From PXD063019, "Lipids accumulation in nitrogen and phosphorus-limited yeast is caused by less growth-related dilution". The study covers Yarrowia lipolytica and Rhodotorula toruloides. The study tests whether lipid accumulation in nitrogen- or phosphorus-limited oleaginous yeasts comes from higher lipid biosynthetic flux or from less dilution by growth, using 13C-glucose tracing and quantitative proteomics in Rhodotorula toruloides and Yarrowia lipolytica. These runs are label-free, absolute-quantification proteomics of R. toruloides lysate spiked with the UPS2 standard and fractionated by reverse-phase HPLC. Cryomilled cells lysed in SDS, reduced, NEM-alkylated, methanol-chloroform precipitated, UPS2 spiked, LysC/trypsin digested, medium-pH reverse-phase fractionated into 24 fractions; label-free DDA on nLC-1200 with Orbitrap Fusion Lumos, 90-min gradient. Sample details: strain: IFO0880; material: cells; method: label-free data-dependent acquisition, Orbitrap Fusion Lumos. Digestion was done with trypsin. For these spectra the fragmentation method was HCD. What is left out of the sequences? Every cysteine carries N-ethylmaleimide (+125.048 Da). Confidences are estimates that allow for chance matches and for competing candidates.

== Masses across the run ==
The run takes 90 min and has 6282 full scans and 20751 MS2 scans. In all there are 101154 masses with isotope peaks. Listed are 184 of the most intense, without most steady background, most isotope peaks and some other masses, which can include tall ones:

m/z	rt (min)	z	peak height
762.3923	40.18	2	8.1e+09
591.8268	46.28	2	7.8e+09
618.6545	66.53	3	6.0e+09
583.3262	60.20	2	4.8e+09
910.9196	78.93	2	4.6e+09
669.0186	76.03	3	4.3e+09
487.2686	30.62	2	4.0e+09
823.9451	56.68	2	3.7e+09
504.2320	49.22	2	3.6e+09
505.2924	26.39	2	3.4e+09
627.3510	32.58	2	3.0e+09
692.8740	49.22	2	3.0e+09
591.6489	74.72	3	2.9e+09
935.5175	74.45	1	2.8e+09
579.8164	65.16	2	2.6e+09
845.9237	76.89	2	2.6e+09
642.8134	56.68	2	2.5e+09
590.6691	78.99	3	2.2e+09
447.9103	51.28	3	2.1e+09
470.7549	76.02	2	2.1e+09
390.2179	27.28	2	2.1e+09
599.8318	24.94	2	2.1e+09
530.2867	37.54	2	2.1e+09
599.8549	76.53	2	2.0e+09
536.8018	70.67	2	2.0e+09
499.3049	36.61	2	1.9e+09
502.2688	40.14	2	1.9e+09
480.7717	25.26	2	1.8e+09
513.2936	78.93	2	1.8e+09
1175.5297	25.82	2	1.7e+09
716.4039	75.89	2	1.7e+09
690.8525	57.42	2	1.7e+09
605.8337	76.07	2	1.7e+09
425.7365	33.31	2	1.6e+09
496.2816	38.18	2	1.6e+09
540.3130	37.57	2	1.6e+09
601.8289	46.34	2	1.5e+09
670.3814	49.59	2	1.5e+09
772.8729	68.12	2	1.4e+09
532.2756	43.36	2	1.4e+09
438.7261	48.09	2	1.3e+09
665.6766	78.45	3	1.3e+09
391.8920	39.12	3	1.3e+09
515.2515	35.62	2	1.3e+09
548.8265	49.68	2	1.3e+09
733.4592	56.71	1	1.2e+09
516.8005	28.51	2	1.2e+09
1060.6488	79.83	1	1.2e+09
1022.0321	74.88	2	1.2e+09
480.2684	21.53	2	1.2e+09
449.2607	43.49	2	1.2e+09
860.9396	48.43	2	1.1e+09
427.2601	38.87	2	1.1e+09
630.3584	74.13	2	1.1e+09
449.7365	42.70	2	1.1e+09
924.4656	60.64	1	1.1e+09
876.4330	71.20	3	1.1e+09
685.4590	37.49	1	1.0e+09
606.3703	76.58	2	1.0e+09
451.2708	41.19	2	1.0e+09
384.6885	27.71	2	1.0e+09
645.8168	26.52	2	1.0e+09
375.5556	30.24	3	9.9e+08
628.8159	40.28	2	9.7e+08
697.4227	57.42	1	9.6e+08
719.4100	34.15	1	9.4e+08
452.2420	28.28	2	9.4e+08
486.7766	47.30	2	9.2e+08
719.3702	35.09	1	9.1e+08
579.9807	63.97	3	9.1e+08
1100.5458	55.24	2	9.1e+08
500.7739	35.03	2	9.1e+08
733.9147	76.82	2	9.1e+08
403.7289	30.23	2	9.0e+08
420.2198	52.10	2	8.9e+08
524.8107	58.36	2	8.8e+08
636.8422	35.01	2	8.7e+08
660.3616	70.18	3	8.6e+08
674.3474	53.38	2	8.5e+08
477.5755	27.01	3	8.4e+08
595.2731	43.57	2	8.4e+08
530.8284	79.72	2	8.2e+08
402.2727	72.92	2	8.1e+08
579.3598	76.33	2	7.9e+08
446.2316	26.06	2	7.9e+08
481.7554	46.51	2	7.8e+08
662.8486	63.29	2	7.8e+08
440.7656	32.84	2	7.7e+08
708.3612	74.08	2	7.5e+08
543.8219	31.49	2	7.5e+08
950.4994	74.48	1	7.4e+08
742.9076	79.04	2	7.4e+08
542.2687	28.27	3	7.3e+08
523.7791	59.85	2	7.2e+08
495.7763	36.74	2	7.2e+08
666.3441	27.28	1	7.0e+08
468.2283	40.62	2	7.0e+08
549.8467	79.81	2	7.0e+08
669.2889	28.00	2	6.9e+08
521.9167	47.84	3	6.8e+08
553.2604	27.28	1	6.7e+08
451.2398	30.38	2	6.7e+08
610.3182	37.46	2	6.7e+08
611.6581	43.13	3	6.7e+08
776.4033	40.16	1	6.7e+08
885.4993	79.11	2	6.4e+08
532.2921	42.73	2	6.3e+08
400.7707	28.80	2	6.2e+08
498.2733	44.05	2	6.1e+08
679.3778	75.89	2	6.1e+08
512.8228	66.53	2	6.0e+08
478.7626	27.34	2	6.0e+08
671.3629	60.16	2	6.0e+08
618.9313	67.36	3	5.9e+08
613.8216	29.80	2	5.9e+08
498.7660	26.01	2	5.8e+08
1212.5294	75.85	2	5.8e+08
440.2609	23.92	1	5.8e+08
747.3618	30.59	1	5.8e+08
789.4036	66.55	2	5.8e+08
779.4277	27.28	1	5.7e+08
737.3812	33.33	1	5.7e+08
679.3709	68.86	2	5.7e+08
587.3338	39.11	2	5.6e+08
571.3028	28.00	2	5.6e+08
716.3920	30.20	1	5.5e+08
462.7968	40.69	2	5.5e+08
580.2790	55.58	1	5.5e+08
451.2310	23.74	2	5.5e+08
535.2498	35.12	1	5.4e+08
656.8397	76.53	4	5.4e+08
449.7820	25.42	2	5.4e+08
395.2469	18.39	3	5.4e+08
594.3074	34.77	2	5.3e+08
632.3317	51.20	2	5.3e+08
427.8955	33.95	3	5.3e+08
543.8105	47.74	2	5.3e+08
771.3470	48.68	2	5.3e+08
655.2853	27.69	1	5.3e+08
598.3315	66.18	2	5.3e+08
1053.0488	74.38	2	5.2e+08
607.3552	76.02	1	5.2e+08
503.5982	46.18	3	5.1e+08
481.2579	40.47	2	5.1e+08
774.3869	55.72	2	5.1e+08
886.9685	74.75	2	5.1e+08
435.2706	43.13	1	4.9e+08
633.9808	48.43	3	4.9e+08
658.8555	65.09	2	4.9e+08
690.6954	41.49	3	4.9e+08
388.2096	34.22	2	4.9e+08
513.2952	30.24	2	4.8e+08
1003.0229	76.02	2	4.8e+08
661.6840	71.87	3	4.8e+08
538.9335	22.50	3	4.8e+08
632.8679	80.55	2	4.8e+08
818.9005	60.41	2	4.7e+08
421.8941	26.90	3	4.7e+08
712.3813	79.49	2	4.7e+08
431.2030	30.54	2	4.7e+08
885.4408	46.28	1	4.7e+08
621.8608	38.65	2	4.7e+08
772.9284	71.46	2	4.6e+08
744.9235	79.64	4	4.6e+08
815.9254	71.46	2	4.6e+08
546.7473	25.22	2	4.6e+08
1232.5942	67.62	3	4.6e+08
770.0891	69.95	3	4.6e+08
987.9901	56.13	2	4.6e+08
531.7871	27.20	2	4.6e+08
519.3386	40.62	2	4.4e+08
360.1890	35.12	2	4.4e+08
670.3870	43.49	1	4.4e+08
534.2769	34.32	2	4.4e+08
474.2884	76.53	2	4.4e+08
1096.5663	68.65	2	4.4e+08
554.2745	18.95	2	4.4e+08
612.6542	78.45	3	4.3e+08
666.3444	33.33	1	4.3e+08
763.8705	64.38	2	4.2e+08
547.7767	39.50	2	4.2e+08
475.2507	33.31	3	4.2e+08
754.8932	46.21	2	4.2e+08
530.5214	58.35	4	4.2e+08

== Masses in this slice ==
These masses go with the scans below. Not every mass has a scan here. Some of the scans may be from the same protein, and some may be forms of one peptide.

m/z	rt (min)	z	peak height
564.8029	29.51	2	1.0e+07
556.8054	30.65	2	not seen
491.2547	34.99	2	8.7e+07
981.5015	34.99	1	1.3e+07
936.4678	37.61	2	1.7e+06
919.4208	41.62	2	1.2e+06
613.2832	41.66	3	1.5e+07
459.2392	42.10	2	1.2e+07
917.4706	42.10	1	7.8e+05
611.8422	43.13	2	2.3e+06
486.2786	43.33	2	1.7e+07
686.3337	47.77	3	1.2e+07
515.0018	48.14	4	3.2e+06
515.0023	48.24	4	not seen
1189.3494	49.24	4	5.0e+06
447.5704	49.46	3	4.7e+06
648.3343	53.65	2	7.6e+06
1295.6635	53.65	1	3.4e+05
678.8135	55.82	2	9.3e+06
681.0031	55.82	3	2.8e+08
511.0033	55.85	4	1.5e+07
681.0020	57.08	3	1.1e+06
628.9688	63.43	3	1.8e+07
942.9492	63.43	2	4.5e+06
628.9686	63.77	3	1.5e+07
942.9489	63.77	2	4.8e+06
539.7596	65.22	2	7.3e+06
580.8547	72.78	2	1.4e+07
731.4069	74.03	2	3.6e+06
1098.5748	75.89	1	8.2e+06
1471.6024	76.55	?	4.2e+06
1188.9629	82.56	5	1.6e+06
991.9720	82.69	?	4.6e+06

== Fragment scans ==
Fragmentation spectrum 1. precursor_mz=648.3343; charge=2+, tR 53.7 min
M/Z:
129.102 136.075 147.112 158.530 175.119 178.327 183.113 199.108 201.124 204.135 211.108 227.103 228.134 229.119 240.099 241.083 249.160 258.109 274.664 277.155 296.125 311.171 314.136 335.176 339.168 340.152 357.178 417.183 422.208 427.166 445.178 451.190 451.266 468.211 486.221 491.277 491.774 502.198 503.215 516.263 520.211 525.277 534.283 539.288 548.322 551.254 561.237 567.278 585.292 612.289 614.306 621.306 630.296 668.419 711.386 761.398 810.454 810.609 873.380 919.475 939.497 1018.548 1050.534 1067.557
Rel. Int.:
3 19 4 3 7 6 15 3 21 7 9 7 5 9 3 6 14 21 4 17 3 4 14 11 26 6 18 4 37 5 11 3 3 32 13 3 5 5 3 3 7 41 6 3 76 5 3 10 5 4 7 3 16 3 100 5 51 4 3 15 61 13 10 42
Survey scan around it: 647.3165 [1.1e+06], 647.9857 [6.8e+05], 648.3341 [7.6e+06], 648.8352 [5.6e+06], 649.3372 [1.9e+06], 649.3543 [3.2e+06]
Explained peaks: immonium Y 136.075, y1 175.119, a2 201.124, b2-H2O 211.108, internal VQ 228.134, b2 229.119, internal QE-H2O 240.099, internal YL-CO 249.160, internal QE 258.109, internal YL 277.155, b3-H2O 339.168, b3-NH3 340.152, b3 357.178, y3 451.266, b4-H2O 468.211, b4 486.221, y8-H2O++ 525.277, y8++ 534.283, y4 548.322, b5-H2O 567.278, b5 585.292, y5 711.386, y6 810.454, y7 939.497, y8-NH3 1050.534, y8 1067.557
Rank 1: EVQEVYPYLR (confidence 99%)
Protein: a variant or close relative of AMMECR1 domain containing protein (Rt10032_c09g3828, A0A511KHF8)

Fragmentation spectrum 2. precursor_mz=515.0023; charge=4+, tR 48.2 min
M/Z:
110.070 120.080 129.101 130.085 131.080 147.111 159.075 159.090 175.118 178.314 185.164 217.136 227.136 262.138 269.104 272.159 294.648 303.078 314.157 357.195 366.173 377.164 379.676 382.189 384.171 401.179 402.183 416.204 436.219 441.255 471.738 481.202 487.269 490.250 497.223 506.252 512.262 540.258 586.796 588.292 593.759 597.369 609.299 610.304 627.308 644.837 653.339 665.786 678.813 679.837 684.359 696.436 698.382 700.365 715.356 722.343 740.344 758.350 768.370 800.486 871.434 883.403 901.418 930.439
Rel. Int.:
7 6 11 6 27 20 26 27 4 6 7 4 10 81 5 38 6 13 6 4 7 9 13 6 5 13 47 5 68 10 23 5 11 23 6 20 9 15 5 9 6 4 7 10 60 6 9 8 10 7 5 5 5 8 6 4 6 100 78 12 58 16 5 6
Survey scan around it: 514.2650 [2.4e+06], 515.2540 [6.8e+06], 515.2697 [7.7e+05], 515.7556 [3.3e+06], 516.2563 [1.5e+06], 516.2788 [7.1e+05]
Explained peaks: immonium H 110.070, y1-H2O 129.101, y1-NH3 130.085, y1 147.111, b5++ 294.648, y8++ 436.219, b4 441.255, b5 588.292, y10++ 593.759, y12++ 678.813, y8 871.434
Rank 1: RGVQM(ox)IGLSCNELGSHSK (confidence 90%)
Protein: AMMECR1 domain containing protein (Rt10032_c09g3828, A0A511KHF8)

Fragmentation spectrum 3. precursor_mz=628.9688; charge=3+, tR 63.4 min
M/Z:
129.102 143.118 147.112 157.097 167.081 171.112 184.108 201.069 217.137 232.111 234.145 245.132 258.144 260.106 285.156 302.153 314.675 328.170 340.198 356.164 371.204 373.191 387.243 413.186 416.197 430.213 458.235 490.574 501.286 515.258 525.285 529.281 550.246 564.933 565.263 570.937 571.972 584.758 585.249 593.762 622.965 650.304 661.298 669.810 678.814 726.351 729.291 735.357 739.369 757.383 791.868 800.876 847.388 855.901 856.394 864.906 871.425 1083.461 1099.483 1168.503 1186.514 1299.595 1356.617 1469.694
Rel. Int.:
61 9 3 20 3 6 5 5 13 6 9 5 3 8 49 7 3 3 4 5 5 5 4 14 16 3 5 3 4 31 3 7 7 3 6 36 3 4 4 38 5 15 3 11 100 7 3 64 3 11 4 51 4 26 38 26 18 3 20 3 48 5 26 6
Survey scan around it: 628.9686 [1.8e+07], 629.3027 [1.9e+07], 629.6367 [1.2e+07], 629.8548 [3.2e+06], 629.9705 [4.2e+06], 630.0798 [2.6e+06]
Relative to scan 2, the neutral mass is about 172.10 Da lighter. The peaks in common include scan 2's y1, y8, y10++ and y12++. Shifted by that mass: that scan's b5 to 416.197 (b4 here).
Explained peaks: a2 129.102, internal IG-CO 143.118, y1 147.112, b2 157.097, internal IG 171.112, internal MI-CO 217.137, internal QM-CO 232.111, y2 234.145, internal MI 245.132, internal GLS 258.144, internal QM 260.106, b3 285.156, internal MIG 302.153, y6++ 314.675, y3 371.204, internal QMI 373.191, b4 416.197, internal QMIG 430.213, y4 458.235, a5 501.286, y5 515.258, b5 529.281, y9++ 550.246, y10-H2O++ 584.758, y10-NH3++ 585.249, y10++ 593.762, precursor-H2O+++ 622.965, y11++ 650.304, y12-H2O++ 669.810, y12++ 678.814, y13-H2O++ 726.351, y13++ 735.357, y7-H2O 739.369, y7 757.383, y14-H2O++ 791.868, y14++ 800.876, y15-H2O++ 855.901, y15-NH3++ 856.394, y15++ 864.906, y8 871.425, y9 1099.483, y10-H2O 1168.503, y10 1186.514, y11 1299.595, y12 1356.617, y13 1469.694
Rank 1: GVQMIGLSCNELGSHSK (confidence 99%)
Protein: AMMECR1 domain containing protein (Rt10032_c09g3828, A0A511KHF8)

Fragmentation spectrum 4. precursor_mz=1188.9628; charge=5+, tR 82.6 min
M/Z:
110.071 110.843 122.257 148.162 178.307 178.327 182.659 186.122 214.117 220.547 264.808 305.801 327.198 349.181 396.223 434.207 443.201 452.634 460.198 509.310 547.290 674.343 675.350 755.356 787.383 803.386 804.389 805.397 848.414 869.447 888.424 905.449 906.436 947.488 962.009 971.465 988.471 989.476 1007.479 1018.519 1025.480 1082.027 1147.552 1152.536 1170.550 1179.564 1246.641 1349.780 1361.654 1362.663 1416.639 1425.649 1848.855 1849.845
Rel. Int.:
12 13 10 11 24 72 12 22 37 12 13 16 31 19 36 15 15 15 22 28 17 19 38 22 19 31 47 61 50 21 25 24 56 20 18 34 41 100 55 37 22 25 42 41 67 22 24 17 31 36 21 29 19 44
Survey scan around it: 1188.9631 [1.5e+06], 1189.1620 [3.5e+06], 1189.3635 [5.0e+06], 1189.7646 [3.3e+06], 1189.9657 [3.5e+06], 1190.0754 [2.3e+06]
Explained peaks: no assignments
Rank 1: no reliable match

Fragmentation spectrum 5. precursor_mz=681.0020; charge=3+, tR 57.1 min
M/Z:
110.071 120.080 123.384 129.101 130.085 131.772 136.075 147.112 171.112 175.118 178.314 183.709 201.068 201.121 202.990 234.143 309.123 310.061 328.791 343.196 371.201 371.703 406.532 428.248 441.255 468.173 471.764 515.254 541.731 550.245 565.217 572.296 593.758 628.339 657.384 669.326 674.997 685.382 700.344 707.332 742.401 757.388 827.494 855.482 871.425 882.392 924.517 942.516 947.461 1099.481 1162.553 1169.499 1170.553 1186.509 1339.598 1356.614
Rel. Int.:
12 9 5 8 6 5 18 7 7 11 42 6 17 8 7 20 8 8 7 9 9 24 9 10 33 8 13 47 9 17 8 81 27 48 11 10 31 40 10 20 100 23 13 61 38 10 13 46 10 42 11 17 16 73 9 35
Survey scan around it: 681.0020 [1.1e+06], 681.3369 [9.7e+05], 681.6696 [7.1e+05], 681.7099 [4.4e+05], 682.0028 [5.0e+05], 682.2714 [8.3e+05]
Against scan 2, the neutral mass is about 16.00 Da lighter. Shared peaks include scan 2's b4, y1, y8 and y10++. Shifted by that mass: scan 2's b5 to 572.296.
Explained peaks: immonium H 110.071, y1-H2O 129.101, y1-NH3 130.085, y1 147.112, internal IG 171.112, internal LS 201.121, y2 234.143, b6++ 343.196, y3 371.201, b7++ 371.703, b8++ 428.248, b4 441.255, b9++ 471.764, y5 515.254, y9-NH3++ 541.731, y9++ 550.245, b5 572.296, y10++ 593.758, y6 628.339, a6 657.384, precursor-H2O+++ 674.997, b6 685.382, b12++ 707.332, b7 742.401, y7 757.388, a8 827.494, b8 855.482, y8 871.425, b9-H2O 924.517, b9 942.516, y9 1099.481, y10-NH3 1169.499, y10 1186.509, y12-NH3 1339.598, y12 1356.614
Rank 1: RGVQMIGLSCNELGSHSK (confidence 99%)
Protein: AMMECR1 domain containing protein (Rt10032_c09g3828, A0A511KHF8)

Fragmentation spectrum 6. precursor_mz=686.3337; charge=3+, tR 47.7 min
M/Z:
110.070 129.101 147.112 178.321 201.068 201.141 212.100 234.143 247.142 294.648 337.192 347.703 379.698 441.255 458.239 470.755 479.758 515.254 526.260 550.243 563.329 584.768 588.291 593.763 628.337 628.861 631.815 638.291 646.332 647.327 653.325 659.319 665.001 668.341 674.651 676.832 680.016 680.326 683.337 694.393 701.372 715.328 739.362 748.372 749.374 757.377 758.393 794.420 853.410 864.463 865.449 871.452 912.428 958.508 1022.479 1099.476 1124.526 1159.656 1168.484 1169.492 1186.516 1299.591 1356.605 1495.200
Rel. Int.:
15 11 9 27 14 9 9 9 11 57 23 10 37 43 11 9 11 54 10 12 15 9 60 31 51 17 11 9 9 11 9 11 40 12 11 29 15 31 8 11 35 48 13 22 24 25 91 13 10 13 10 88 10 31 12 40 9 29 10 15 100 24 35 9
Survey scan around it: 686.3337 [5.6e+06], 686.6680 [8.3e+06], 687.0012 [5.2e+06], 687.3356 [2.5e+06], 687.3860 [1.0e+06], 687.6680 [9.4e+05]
Same neutral mass as scan 2, in a different charge state. Recurring here: scan 2's b4, b5, b5++, y1 and y10++.
Explained peaks: immonium H 110.070, y1-H2O 129.101, y1 147.112, y2 234.143, b5++ 294.648, b7++ 379.698, b4 441.255, y4 458.239, b9-H2O++ 470.755, b9++ 479.758, y5 515.254, y9++ 550.243, b5 588.291, y10++ 593.763, y6 628.337, precursor-CH4SO+++ 665.001, precursor-H2O+++ 680.326, b7-CH4SO 694.393, b6 701.372, b12++ 715.328, y7-H2O 739.362, y7 757.377, b7 758.393, y8-H2O 853.410, b16++ 912.428, b9 958.508, y9 1099.476, y10-H2O 1168.484, y10-NH3 1169.492, y10 1186.516, y11 1299.591, y12 1356.605
Rank 1: RGVQM(ox)IGLSCNELGSHSK (confidence 99%)
Protein: AMMECR1 domain containing protein (Rt10032_c09g3828, A0A511KHF8)

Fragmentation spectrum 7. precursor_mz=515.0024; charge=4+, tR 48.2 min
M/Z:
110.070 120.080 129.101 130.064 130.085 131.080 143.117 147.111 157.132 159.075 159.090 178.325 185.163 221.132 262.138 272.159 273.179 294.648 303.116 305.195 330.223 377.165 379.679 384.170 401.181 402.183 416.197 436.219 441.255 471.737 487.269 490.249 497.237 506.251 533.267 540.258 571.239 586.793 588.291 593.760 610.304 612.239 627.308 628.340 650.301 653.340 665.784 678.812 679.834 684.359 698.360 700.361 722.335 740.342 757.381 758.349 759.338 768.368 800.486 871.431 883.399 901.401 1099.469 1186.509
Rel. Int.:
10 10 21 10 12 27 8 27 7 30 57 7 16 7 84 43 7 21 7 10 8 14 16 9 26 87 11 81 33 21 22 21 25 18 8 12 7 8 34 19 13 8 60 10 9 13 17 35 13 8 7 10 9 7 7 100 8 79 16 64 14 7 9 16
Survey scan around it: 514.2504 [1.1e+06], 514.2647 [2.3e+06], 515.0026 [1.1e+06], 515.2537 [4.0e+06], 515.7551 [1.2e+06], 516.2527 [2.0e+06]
Same precursor as scan 2 and at about the same time. The peaks in common include that scan's b4, b5, b5++, y1, y8, y8++, y10++ and y12++.
Explained peaks: immonium H 110.070, y1-H2O 129.101, y1-NH3 130.085, y1 147.111, b4++ 221.132, b5++ 294.648, y8++ 436.219, b4 441.255, b5 588.291, y10++ 593.760, y6 628.340, y11++ 650.301, y12++ 678.812, y7 757.381, y8 871.431, y9 1099.469, y10 1186.509
Rank 1: RGVQM(ox)IGLSCNELGSHSK (confidence 99%)
Protein: AMMECR1 domain containing protein (Rt10032_c09g3828, A0A511KHF8)

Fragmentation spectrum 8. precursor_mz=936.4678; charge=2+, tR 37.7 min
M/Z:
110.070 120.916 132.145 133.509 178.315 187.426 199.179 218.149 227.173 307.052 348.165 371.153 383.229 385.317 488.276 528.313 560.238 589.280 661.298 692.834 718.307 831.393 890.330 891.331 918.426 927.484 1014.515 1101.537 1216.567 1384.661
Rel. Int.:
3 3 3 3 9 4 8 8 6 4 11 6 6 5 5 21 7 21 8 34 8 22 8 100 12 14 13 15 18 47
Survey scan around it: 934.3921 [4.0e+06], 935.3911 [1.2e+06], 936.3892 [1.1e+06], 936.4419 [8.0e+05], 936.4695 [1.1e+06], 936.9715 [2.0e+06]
Explained peaks: a2 199.179, y2 218.149, b2 227.173, internal SPAN(deam) 371.153, b4-H2O 383.229, b5 488.276, y5 528.313, y14++ 692.834, y9 927.484, y10 1014.515, y11 1101.537, y12 1216.567, y14 1384.661
Rank 1: LLSSSPAN(deam)SSPNSTPNVAK (confidence 90%)
Protein: Uncharacterized protein (AAT19DRAFT_11304, A0A2S9ZXR5)

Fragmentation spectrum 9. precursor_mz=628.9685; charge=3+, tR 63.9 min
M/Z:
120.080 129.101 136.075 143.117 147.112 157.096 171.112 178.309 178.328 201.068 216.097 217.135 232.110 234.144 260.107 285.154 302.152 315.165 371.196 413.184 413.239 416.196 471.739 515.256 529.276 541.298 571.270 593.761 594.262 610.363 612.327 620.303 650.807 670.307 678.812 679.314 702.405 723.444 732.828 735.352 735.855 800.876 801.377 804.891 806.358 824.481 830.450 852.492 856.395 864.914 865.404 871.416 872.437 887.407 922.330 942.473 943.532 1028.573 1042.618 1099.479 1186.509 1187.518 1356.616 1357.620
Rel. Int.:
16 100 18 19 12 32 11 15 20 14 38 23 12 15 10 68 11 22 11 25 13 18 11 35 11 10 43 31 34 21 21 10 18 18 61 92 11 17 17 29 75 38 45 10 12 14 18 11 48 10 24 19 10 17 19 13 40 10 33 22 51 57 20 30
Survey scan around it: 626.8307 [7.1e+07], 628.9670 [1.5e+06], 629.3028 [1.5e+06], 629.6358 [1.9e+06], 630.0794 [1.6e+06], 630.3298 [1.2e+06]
Same precursor as scan 3 and at about the same time. Recurring here: that scan's y9, y10, y10++, y12, y12++, y13++, y14++ and y15++.
Explained peaks: a2 129.101, y1 147.112, b2 157.096, y2 234.144, b3 285.154, internal MIG 302.152, b4 416.196, y5 515.256, b5 529.276, y10++ 593.761, y10++ M+1 594.262, y12-NH3++ 670.307, y12++ 678.812, y12++ M+1 679.314, y13++ 735.352, y14++ 800.876, y14++ M+1 801.377, y15-NH3++ 856.395, y15++ 864.914, y8 871.416, y9 1099.479, y10 1186.509, y10 M+1 1187.518, y12 1356.616, y12 M+1 1357.620
Rank 1: GVQMIGLSCNELGSHSK (confidence 99%)
Protein: AMMECR1 domain containing protein (Rt10032_c09g3828, A0A511KHF8)

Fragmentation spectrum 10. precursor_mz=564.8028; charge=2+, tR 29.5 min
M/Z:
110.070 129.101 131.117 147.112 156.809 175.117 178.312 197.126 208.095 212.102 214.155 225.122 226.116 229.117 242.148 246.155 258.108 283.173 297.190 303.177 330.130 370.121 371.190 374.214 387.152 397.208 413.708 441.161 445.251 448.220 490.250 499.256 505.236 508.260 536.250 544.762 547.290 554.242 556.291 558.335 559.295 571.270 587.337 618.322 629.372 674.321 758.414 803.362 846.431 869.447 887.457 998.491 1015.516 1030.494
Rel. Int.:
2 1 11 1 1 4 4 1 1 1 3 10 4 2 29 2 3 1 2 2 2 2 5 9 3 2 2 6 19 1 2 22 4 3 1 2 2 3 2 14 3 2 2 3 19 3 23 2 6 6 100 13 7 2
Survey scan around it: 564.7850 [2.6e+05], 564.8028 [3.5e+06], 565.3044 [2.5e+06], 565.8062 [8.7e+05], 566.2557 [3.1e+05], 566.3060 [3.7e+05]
Explained peaks: y1 175.117, a2 214.155, b2-NH3 225.122, b2 242.148, internal QE 258.108, y2 303.177, internal EEA 330.130, b3 371.190, y3 374.214, internal QEE 387.152, y4 445.251, y9-H2O++ 499.256, y9++ 508.260, b5-NH3 554.242, precursor-NH3++ 556.291, y5 558.335, b5 571.270, y6 629.372, y7 758.414, y8-H2O 869.447, y8 887.457, y9-NH3 998.491, y9 1015.516
Rank 1: IQEEALAAQR (confidence 99%)
Protein: Proteophosphoglycan ppg4 (AAT19DRAFT_16563, A0A2T0A3Q5)

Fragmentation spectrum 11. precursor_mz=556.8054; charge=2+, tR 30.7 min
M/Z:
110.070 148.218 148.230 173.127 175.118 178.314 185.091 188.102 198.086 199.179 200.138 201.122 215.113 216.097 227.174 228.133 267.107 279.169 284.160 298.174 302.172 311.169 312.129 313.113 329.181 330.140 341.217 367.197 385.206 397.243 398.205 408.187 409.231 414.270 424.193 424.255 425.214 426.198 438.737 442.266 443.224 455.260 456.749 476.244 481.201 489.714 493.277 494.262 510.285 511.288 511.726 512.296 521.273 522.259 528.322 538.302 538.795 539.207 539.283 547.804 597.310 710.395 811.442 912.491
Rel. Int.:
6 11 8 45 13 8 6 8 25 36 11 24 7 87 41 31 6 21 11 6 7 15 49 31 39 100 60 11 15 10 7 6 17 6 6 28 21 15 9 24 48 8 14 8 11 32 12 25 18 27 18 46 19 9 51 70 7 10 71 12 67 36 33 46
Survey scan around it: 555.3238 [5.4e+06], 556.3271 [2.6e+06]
Explained peaks: immonium H 110.070, a2 173.127, y1 175.118, b2 201.122, b3-H2O 284.160, b3 302.172, b4-H2O 385.206, y3 409.231, y8++ 456.749, precursor-H2O++ 547.804, y5 597.310, y6 710.395, y7 811.442, y8 912.491
Rank 1: SLTTISTPHR (confidence 99%)
Protein: GPI inositol-deacylase (RHTO0S_08e06040g, A0A061B2W5)

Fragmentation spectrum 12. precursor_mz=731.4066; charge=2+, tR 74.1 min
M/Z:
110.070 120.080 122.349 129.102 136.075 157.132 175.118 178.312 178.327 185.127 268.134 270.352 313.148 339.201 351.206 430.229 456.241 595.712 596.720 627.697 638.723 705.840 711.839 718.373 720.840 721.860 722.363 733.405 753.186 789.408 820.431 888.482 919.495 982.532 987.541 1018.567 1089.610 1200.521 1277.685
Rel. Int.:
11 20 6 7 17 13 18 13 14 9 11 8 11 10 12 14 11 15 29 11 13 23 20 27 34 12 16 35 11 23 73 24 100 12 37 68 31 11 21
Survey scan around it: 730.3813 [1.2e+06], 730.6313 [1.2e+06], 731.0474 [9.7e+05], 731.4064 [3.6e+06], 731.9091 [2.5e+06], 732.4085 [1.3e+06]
Explained peaks: a2 157.132, y1 175.118, b2 185.127, y7 733.405, y8 820.431, y9 919.495, y10 1018.567, y11 1089.610, y13 1277.685
Rank 1: IASTAVVSGMLGLSR (confidence 99%)
Protein: 2-methylcitrate dehydratase, mitochondrial (PDH1, Q6C354, Yarrowia lipolytica)

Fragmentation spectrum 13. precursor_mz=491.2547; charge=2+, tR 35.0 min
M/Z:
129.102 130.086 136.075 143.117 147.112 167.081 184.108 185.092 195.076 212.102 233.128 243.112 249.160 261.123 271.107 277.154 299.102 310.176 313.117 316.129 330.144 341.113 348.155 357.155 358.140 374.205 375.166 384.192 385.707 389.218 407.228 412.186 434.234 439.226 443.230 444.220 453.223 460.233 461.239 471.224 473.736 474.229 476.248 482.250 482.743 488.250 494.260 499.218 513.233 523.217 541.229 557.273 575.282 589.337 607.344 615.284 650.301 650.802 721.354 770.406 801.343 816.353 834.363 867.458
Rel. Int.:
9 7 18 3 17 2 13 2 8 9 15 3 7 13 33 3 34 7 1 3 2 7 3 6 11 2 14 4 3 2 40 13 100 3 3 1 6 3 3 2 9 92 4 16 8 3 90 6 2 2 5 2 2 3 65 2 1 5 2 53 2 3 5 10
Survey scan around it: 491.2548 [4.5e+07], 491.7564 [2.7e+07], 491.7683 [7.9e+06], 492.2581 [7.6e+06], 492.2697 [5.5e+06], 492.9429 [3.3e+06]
Explained peaks: y1-H2O 129.102, y1-NH3 130.086, immonium Y 136.075, y1 147.112, internal SP-H2O 167.081, a2 184.108, internal SP 185.092, b2-NH3 195.076, b2 212.102, internal PY-CO 233.128, internal YI-CO 249.160, internal PY 261.123, internal YI 277.154, y2 310.176, internal SPY-H2O 330.144, internal SPY 348.155, b3-H2O 357.155, b3-NH3 358.140, internal PYI 374.205, b3 375.166, y6++ 385.707, y3-H2O 389.218, y3 407.228, y7++ 434.234, internal PYIS 461.239, b4-NH3 471.224, y4-H2O 476.248, precursor-H2O++ 482.250, precursor-NH3++ 482.743, b4 488.250, y4 494.260, b5-H2O 557.273, b5 575.282, y5-H2O 589.337, y5 607.344, internal PYISPY 721.354, y6 770.406, y7 867.458
Rank 1: NPYISPYK (confidence 99%)
Protein: electron-transferring-flavoprotein dehydrogenase (FGENESH: predicted gene_12.135, A0A0K3CKC2)

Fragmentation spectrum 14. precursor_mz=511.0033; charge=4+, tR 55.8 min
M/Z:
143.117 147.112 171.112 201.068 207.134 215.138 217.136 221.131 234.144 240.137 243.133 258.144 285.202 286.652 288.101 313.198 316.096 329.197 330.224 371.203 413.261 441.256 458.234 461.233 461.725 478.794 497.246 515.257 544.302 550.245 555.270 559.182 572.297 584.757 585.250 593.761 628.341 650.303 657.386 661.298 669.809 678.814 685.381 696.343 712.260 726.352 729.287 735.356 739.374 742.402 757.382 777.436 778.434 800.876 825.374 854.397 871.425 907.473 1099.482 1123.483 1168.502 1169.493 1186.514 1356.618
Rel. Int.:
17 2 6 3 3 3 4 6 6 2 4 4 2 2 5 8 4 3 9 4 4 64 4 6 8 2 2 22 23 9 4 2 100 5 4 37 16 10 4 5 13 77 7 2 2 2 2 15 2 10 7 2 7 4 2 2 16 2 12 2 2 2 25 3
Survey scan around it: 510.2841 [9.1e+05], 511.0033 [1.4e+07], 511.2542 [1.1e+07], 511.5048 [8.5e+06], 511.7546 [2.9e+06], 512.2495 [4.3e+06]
The same neutral mass as scan 5, at another charge. The peaks in common include scan 5's y6, y7, y8, y9, y9++, y10, y10++ and y12.
Explained peaks: internal IG-CO 143.117, y1 147.112, internal IG 171.112, internal EL-CO 215.138, b4++ 221.131, y2 234.144, internal EL 243.133, internal GLS 258.144, a3 285.202, b5++ 286.652, internal SC-CO 288.101, b3 313.198, internal SC 316.096, y3 371.203, a4 413.261, b4 441.256, y4 458.234, y5-H2O 497.246, y5 515.257, a5 544.302, y9++ 550.245, b5-NH3 555.270, internal SCNE 559.182, b5 572.297, y10-H2O++ 584.757, y10-NH3++ 585.250, y10++ 593.761, y6 628.341, y11++ 650.303, a6 657.386, y12-H2O++ 669.809, y12++ 678.814, b6 685.381, y13-H2O++ 726.352, y13++ 735.356, y7-H2O 739.374, b7 742.402, y7 757.382, y14++ 800.876, y8-NH3 854.397, y8 871.425, y9 1099.482, y10-H2O 1168.502, y10-NH3 1169.493, y10 1186.514, y12 1356.618
Rank 1: RGVQMIGLSCNELGSHSK (confidence 99%)
Protein: AMMECR1 domain containing protein (Rt10032_c09g3828, A0A511KHF8)

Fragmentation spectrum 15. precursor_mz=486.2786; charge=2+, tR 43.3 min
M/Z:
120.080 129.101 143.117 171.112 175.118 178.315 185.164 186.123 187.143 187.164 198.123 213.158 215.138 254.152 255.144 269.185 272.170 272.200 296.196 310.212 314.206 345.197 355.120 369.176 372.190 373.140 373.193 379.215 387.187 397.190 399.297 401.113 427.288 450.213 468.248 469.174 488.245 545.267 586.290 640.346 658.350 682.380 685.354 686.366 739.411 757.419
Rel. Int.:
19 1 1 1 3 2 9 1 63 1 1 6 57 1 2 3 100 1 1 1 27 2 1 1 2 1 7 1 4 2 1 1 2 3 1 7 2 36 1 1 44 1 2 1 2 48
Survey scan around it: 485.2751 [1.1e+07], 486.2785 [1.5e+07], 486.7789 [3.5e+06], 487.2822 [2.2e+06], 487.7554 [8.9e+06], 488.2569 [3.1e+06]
Explained peaks: internal LG-CO 143.117, internal LG 171.112, y1 175.118, internal LV-CO 185.164, a2 187.143, internal LV 213.158, b2 215.138, y2-NH3 255.144, y2 272.170, b3-H2O 296.196, b3 314.206, y7++ 379.215, internal LGTD 387.187, a4 399.297, b4 427.288, y4 488.245, y5 545.267, y6-H2O 640.346, y6 658.350, b7-H2O 682.380, y7-H2O 739.411, y7 757.419
Rank 1: TLVLGTDPR (confidence 99%)
Protein: Putative hydrolase (FGENESH: predicted gene_1.239, A0A0K3C6A4)

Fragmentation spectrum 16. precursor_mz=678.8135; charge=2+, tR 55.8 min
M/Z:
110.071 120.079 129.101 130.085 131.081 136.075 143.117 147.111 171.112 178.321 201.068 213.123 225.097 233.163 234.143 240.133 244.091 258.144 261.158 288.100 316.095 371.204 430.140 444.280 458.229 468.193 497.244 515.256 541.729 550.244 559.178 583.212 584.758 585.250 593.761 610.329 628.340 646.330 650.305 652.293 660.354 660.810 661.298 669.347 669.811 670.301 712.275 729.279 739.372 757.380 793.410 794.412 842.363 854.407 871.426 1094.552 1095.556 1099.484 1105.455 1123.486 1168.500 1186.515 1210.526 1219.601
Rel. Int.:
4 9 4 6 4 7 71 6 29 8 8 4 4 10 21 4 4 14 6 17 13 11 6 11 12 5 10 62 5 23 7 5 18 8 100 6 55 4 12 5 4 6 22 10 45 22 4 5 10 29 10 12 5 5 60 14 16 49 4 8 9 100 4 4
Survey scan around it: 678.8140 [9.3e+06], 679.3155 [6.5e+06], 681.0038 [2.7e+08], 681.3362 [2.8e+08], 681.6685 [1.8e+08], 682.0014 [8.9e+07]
Against scan 9, this peptide measures about 528.27 Da lighter. The peaks in common include scan 9's y1, y2, y5, y8, y9, y10 and y10++.
Explained peaks: immonium H 110.071, y1-H2O 129.101, y1-NH3 130.085, a2 143.117, y1 147.111, b2 171.112, internal SH 225.097, y2 234.143, b3-H2O 240.133, internal NE 244.091, b3 258.144, internal SC-CO 288.100, internal SC 316.095, y3 371.204, internal SCN 430.140, y4 458.229, b4-H2O 468.193, y5-H2O 497.244, y5 515.256, y9-NH3++ 541.729, y9++ 550.244, internal SCNE 559.178, b5-NH3 583.212, y10-H2O++ 584.758, y10-NH3++ 585.250, y10++ 593.761, y6-H2O 610.329, y6 628.340, y11++ 650.305, precursor-H2O++ 669.811, precursor-NH3++ 670.301, b6-NH3 712.275, b6 729.279, y7-H2O 739.372, y7 757.380, b7 842.363, y8-NH3 854.407, y8 871.426, y9 1099.484, b10-H2O 1105.455, b10 1123.486, y10-H2O 1168.500, y10 1186.515, b11 1210.526
Rank 1: GLSCNELGSHSK (confidence 99%)
Protein: AMMECR1 domain containing protein (Rt10032_c09g3828, A0A511KHF8)

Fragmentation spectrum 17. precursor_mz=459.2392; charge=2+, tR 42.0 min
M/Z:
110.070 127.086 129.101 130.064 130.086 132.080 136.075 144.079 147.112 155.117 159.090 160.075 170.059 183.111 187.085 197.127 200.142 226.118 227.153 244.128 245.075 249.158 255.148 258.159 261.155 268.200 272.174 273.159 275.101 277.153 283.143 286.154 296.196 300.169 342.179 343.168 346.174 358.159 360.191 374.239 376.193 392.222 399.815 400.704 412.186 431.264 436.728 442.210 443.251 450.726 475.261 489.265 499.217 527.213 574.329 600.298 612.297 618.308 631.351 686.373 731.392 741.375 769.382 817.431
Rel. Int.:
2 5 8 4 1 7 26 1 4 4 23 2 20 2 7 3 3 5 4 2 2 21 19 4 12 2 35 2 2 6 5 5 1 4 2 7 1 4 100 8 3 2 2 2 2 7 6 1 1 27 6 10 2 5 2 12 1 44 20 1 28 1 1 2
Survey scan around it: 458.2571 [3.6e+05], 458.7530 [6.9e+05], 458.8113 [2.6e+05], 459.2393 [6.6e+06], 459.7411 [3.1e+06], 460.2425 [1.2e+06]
Explained peaks: y1-H2O 129.101, y1-NH3 130.086, y1 147.112, immonium W 159.090, y2-NH3 244.128, y2 261.155, a2 272.174, b2 300.169, internal IED 358.159, y3 374.239, precursor-NH3++ 450.726, y4 489.265, y5-H2O 600.298, y5 618.308, y6 731.392
Rank 1: WIEDINK (confidence 99%)
Protein: a variant or close relative of AMMECR1 domain containing protein (Rt10032_c09g3828, A0A511KHF8)
Probable second peptide in the scan: VWGVVGSGR [z=2] - b2 286.154, y4 376.193, y5 475.261, y6 574.329, y7 631.351, y8 817.431

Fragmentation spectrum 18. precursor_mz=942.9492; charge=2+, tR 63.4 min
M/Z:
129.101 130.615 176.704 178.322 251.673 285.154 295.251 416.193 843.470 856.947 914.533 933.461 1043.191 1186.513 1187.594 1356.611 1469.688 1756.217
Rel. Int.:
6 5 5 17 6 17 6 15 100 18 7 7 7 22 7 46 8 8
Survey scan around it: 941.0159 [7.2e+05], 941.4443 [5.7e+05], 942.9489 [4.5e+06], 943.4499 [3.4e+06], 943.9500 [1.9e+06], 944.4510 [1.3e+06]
The same neutral mass as scan 9, at another charge and at about the same time. Shared peaks include scan 9's b3, b4, y10 and y12.
Explained peaks: a2 129.101, b3 285.154, b4 416.193, y10 1186.513, y12 1356.611, y13 1469.688
Rank 1: GVQMIGLSCNELGSHSK (confidence 90%)
Protein: AMMECR1 domain containing protein (Rt10032_c09g3828, A0A511KHF8)

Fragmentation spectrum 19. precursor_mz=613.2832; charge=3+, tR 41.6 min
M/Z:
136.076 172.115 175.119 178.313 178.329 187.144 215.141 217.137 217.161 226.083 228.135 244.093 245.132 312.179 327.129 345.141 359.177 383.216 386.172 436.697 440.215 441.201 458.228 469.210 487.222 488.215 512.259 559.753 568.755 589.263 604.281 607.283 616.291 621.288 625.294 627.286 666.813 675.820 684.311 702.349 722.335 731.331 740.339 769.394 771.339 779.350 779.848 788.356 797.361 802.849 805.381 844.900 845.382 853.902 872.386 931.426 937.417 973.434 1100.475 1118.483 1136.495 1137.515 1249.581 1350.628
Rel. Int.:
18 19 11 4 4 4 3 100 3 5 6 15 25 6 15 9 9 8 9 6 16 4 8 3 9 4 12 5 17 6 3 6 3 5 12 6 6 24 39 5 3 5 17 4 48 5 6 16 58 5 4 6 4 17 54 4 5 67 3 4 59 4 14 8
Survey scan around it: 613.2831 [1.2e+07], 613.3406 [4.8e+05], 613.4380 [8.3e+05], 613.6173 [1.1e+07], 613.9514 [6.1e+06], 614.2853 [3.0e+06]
Explained peaks: immonium Y 136.076, y1 175.119, internal TL-CO 187.144, internal TL 215.141, a2 217.137, internal NE-H2O 226.083, internal LN 228.135, internal NE 244.093, b2 245.132, y2 312.179, internal NET-H2O 327.129, internal NET 345.141, b3 359.177, y3 383.216, y7++ 386.172, y8++ 436.697, internal LNET 458.228, y9++ 487.222, b4 488.215, y4 512.259, y10-H2O++ 559.753, y10++ 568.755, b5 589.263, precursor-H2O+++ 607.283, y11-H2O++ 616.291, y11++ 625.294, y5 627.286, y12-H2O++ 666.813, y12++ 675.820, y6 684.311, b6 702.349, y13-H2O++ 731.331, y13++ 740.339, y7 771.339, y14-H2O++ 788.356, y14++ 797.361, y15-H2O++ 844.900, y15-NH3++ 845.382, y15++ 853.902, y8 872.386, y9 973.434, y10-H2O 1118.483, y10 1136.495, b10-NH3 1137.515, y11 1249.581, y12 1350.628
Rank 1: MLNETLYTTSGDEAHR (confidence 99%)
Protein: Ribosomal RNA-processing protein 8 (FGENESH: predicted gene_6.414, A0A0K3CK78)

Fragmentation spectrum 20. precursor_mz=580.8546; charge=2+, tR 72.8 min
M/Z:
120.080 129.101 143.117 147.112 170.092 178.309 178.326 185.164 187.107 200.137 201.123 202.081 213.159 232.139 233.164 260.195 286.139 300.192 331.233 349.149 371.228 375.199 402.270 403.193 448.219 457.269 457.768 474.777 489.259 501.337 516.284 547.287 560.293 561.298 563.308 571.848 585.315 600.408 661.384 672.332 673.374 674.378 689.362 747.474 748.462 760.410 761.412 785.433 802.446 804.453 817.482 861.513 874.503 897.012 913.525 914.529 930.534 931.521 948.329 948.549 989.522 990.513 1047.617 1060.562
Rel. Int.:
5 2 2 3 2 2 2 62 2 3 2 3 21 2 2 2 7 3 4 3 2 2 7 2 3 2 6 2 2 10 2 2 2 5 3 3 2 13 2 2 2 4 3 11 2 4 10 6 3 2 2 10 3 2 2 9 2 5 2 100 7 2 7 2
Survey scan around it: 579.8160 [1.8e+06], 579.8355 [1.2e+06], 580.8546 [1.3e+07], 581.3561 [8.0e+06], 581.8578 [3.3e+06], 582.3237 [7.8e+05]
Explained peaks: immonium F 120.080, y1-H2O 129.101, y1 147.112, a2 185.164, internal VS 187.107, internal SN 202.081, b2 213.159, y2 260.195, b3 300.192, y3 331.233, internal SNF 349.149, y4 402.270, internal VSNF 448.219, y9++ 474.777, y5 501.337, b5 561.298, precursor-H2O++ 571.848, y6 600.408, y7 747.474, y8 861.513, y9-H2O 930.534, y9-NH3 931.521, y9 948.549, y10 1047.617
Rank 1: LVSNFVVAALK (confidence 99%)
Protein: UDP-glucuronic acid decarboxylase 1 (FGENESH: predicted gene_7.293, A0A0K3CHF6)
Probable second peptide in the scan: VADISLAAWGR [z=2] - y2 232.139, b3 286.139, y5 560.293, y6 673.374, y7 760.410

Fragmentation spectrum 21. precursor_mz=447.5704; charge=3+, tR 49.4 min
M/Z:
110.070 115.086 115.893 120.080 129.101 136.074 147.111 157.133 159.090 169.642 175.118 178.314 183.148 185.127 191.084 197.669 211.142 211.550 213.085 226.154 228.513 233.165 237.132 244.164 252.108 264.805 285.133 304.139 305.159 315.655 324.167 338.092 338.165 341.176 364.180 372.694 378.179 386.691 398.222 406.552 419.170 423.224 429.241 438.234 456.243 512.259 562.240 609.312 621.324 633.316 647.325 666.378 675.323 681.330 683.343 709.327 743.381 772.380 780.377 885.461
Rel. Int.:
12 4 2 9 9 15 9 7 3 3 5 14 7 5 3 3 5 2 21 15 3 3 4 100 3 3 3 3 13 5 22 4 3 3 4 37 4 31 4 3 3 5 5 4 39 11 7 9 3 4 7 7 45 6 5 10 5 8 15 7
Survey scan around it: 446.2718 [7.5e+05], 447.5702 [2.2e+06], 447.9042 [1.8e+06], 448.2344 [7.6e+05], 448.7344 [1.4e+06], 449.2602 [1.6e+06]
Explained peaks: immonium H 110.070, immonium F 120.080, y1-H2O 129.101, immonium Y 136.074, y1 147.111, internal PL-CO 183.148, internal PL 211.142, internal PD 213.085, y2-H2O 226.154, a2 233.165, y2 244.164, internal HN 252.108, internal FH 285.133, b5++ 338.165, y3-H2O 341.176, b6-NH3++ 378.179, b6++ 386.691, b3 398.222, internal PLPD 423.224, y4-H2O 438.234, y4 456.243, b4 512.259, internal FHNY 562.240, a5 647.325, y6 666.378, b5 675.323, b6 772.380, b7 885.461
Rank 1: LFHNYPLPDPK (confidence 99%)
Protein: SRR1-like domain-containing protein (FGENESH: predicted gene_7.64, A0A0K3CFV1)

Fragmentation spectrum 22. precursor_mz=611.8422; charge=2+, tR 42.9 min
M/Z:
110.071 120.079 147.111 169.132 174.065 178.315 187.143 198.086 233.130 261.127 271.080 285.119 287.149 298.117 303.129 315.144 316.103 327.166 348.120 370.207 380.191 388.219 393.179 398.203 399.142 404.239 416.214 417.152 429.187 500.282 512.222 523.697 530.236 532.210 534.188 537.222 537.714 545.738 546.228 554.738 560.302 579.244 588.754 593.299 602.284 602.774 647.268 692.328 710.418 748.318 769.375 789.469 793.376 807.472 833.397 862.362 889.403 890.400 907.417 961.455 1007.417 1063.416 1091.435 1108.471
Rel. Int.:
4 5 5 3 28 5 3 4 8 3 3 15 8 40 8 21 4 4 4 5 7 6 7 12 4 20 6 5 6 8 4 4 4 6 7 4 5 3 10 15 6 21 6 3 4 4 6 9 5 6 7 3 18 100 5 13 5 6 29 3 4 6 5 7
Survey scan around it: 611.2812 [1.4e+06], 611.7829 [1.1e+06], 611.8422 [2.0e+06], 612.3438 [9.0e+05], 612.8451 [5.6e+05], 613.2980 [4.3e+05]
Explained peaks: y1 147.111, b3-H2O 198.086, b4-H2O 285.119, b4 303.129, a5 388.219, b5-H2O 398.203, y8++ 404.239, b5 416.214, y5 500.282, y7 710.418, y8 807.472
Rank 1: ASGSIPPLPAGQK (confidence 90%)
Protein: UDP-glucuronic acid decarboxylase 1 (FGENESH: predicted gene_7.293, A0A0K3CHF6)

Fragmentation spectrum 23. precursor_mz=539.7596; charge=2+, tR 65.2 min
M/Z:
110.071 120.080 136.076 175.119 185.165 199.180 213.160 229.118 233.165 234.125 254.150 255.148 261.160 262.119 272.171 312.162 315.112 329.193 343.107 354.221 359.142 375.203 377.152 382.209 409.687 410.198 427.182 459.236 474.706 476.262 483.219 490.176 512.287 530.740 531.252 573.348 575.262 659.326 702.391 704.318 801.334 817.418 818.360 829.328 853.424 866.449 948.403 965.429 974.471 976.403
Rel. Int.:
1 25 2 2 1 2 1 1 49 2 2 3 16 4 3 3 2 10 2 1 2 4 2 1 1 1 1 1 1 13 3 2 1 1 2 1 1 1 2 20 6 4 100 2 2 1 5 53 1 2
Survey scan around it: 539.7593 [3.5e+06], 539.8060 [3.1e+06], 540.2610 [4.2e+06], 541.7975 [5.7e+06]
Explained peaks: immonium F 120.080, y1 175.119, a2 233.165, internal FN-CO 234.125, y2-NH3 255.148, b2 261.160, internal FN 262.119, y2 272.171, internal NC-CO 315.112, y3 329.193, internal NC 343.107, b3 375.203, y6++ 409.687, y4-NH3 459.236, y7-NH3++ 474.706, y4 476.262, y7++ 483.219, internal FNC 490.176, precursor-NH3++ 531.252, y5 704.318, y6-NH3 801.334, y6 818.360, y7-NH3 948.403, y7 965.429
Rank 1: IFNCFGPR (confidence 99%)
Protein: UDP-glucuronic acid decarboxylase 1 (FGENESH: predicted gene_7.293, A0A0K3CHF6)

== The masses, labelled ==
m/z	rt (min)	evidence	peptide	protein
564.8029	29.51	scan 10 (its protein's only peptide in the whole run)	IQEEALAAQR	Proteophosphoglycan ppg4 (A0A2T0A3Q5) (rests on one peptide)
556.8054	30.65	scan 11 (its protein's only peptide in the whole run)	SLTTISTPHR	GPI inositol-deacylase (A0A061B2W5) (rests on one peptide)
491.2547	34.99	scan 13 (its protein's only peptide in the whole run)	NPYISPYK	electron-transferring-flavoprotein dehydrogenase (A0A0K3CKC2) (rests on one peptide)
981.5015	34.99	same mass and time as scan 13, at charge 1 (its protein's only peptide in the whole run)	NPYISPYK	electron-transferring-flavoprotein dehydrogenase (A0A0K3CKC2) (rests on one peptide)
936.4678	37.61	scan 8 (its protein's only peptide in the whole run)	LLSSSPAN(deam)SSPNSTPNVAK	Uncharacterized protein (A0A2S9ZXR5) (rests on one peptide)
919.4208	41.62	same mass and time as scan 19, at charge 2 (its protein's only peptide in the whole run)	MLNETLYTTSGDEAHR	Ribosomal RNA-processing protein 8 (A0A0K3CK78) (rests on one peptide)
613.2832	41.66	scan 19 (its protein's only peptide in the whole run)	MLNETLYTTSGDEAHR	Ribosomal RNA-processing protein 8 (A0A0K3CK78) (rests on one peptide)
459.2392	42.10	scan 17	WIEDINK	a variant or close relative of AMMECR1 domain containing protein (A0A511KHF8)
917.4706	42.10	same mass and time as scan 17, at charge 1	WIEDINK	a variant or close relative of AMMECR1 domain containing protein (A0A511KHF8)
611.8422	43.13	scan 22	ASGSIPPLPAGQK	UDP-glucuronic acid decarboxylase 1 (A0A0K3CHF6)
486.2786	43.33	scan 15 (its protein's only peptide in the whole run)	TLVLGTDPR	Putative hydrolase (A0A0K3C6A4) (rests on one peptide)
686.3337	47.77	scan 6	RGVQM(ox)IGLSCNELGSHSK	AMMECR1 domain containing protein (A0A511KHF8)
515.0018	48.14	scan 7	RGVQM(ox)IGLSCNELGSHSK	AMMECR1 domain containing protein (A0A511KHF8)
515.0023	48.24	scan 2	RGVQM(ox)IGLSCNELGSHSK	AMMECR1 domain containing protein (A0A511KHF8)
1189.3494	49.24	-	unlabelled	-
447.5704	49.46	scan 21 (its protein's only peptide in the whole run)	LFHNYPLPDPK	SRR1-like domain-containing protein (A0A0K3CFV1) (rests on one peptide)
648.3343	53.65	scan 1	EVQEVYPYLR	a variant or close relative of AMMECR1 domain containing protein (A0A511KHF8)
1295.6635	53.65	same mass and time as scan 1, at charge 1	EVQEVYPYLR	a variant or close relative of AMMECR1 domain containing protein (A0A511KHF8)
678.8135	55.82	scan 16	GLSCNELGSHSK	AMMECR1 domain containing protein (A0A511KHF8)
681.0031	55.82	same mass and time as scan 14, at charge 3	RGVQMIGLSCNELGSHSK	AMMECR1 domain containing protein (A0A511KHF8)
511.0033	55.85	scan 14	RGVQMIGLSCNELGSHSK	AMMECR1 domain containing protein (A0A511KHF8)
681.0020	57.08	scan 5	RGVQMIGLSCNELGSHSK	AMMECR1 domain containing protein (A0A511KHF8)
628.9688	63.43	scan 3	GVQMIGLSCNELGSHSK	AMMECR1 domain containing protein (A0A511KHF8)
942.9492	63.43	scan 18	GVQMIGLSCNELGSHSK	AMMECR1 domain containing protein (A0A511KHF8)
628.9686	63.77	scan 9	GVQMIGLSCNELGSHSK	AMMECR1 domain containing protein (A0A511KHF8)
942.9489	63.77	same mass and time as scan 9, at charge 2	GVQMIGLSCNELGSHSK	AMMECR1 domain containing protein (A0A511KHF8)
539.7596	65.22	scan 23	IFNCFGPR	UDP-glucuronic acid decarboxylase 1 (A0A0K3CHF6)
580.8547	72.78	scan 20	LVSNFVVAALK	UDP-glucuronic acid decarboxylase 1 (A0A0K3CHF6)
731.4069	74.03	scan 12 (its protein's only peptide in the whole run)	IASTAVVSGMLGLSR	PDH1 (rests on one peptide)
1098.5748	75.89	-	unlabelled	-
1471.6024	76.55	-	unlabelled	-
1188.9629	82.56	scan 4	unlabelled	-
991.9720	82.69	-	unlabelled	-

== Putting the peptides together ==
- Scans 1, 2, 3, 5, 6, 7, 9, 14, 16, 17 and 18: 5 peptides of AMMECR1 domain containing protein (Rt10032_c09g3828, A0A511KHF8) or of its close relatives.
- Scans 20, 22 and 23: 3 peptides of UDP-glucuronic acid decarboxylase 1 (FGENESH: predicted gene_7.293, A0A0K3CHF6). These scans cover residues 300-307, 315-325 and 390-402 of its 457 residues.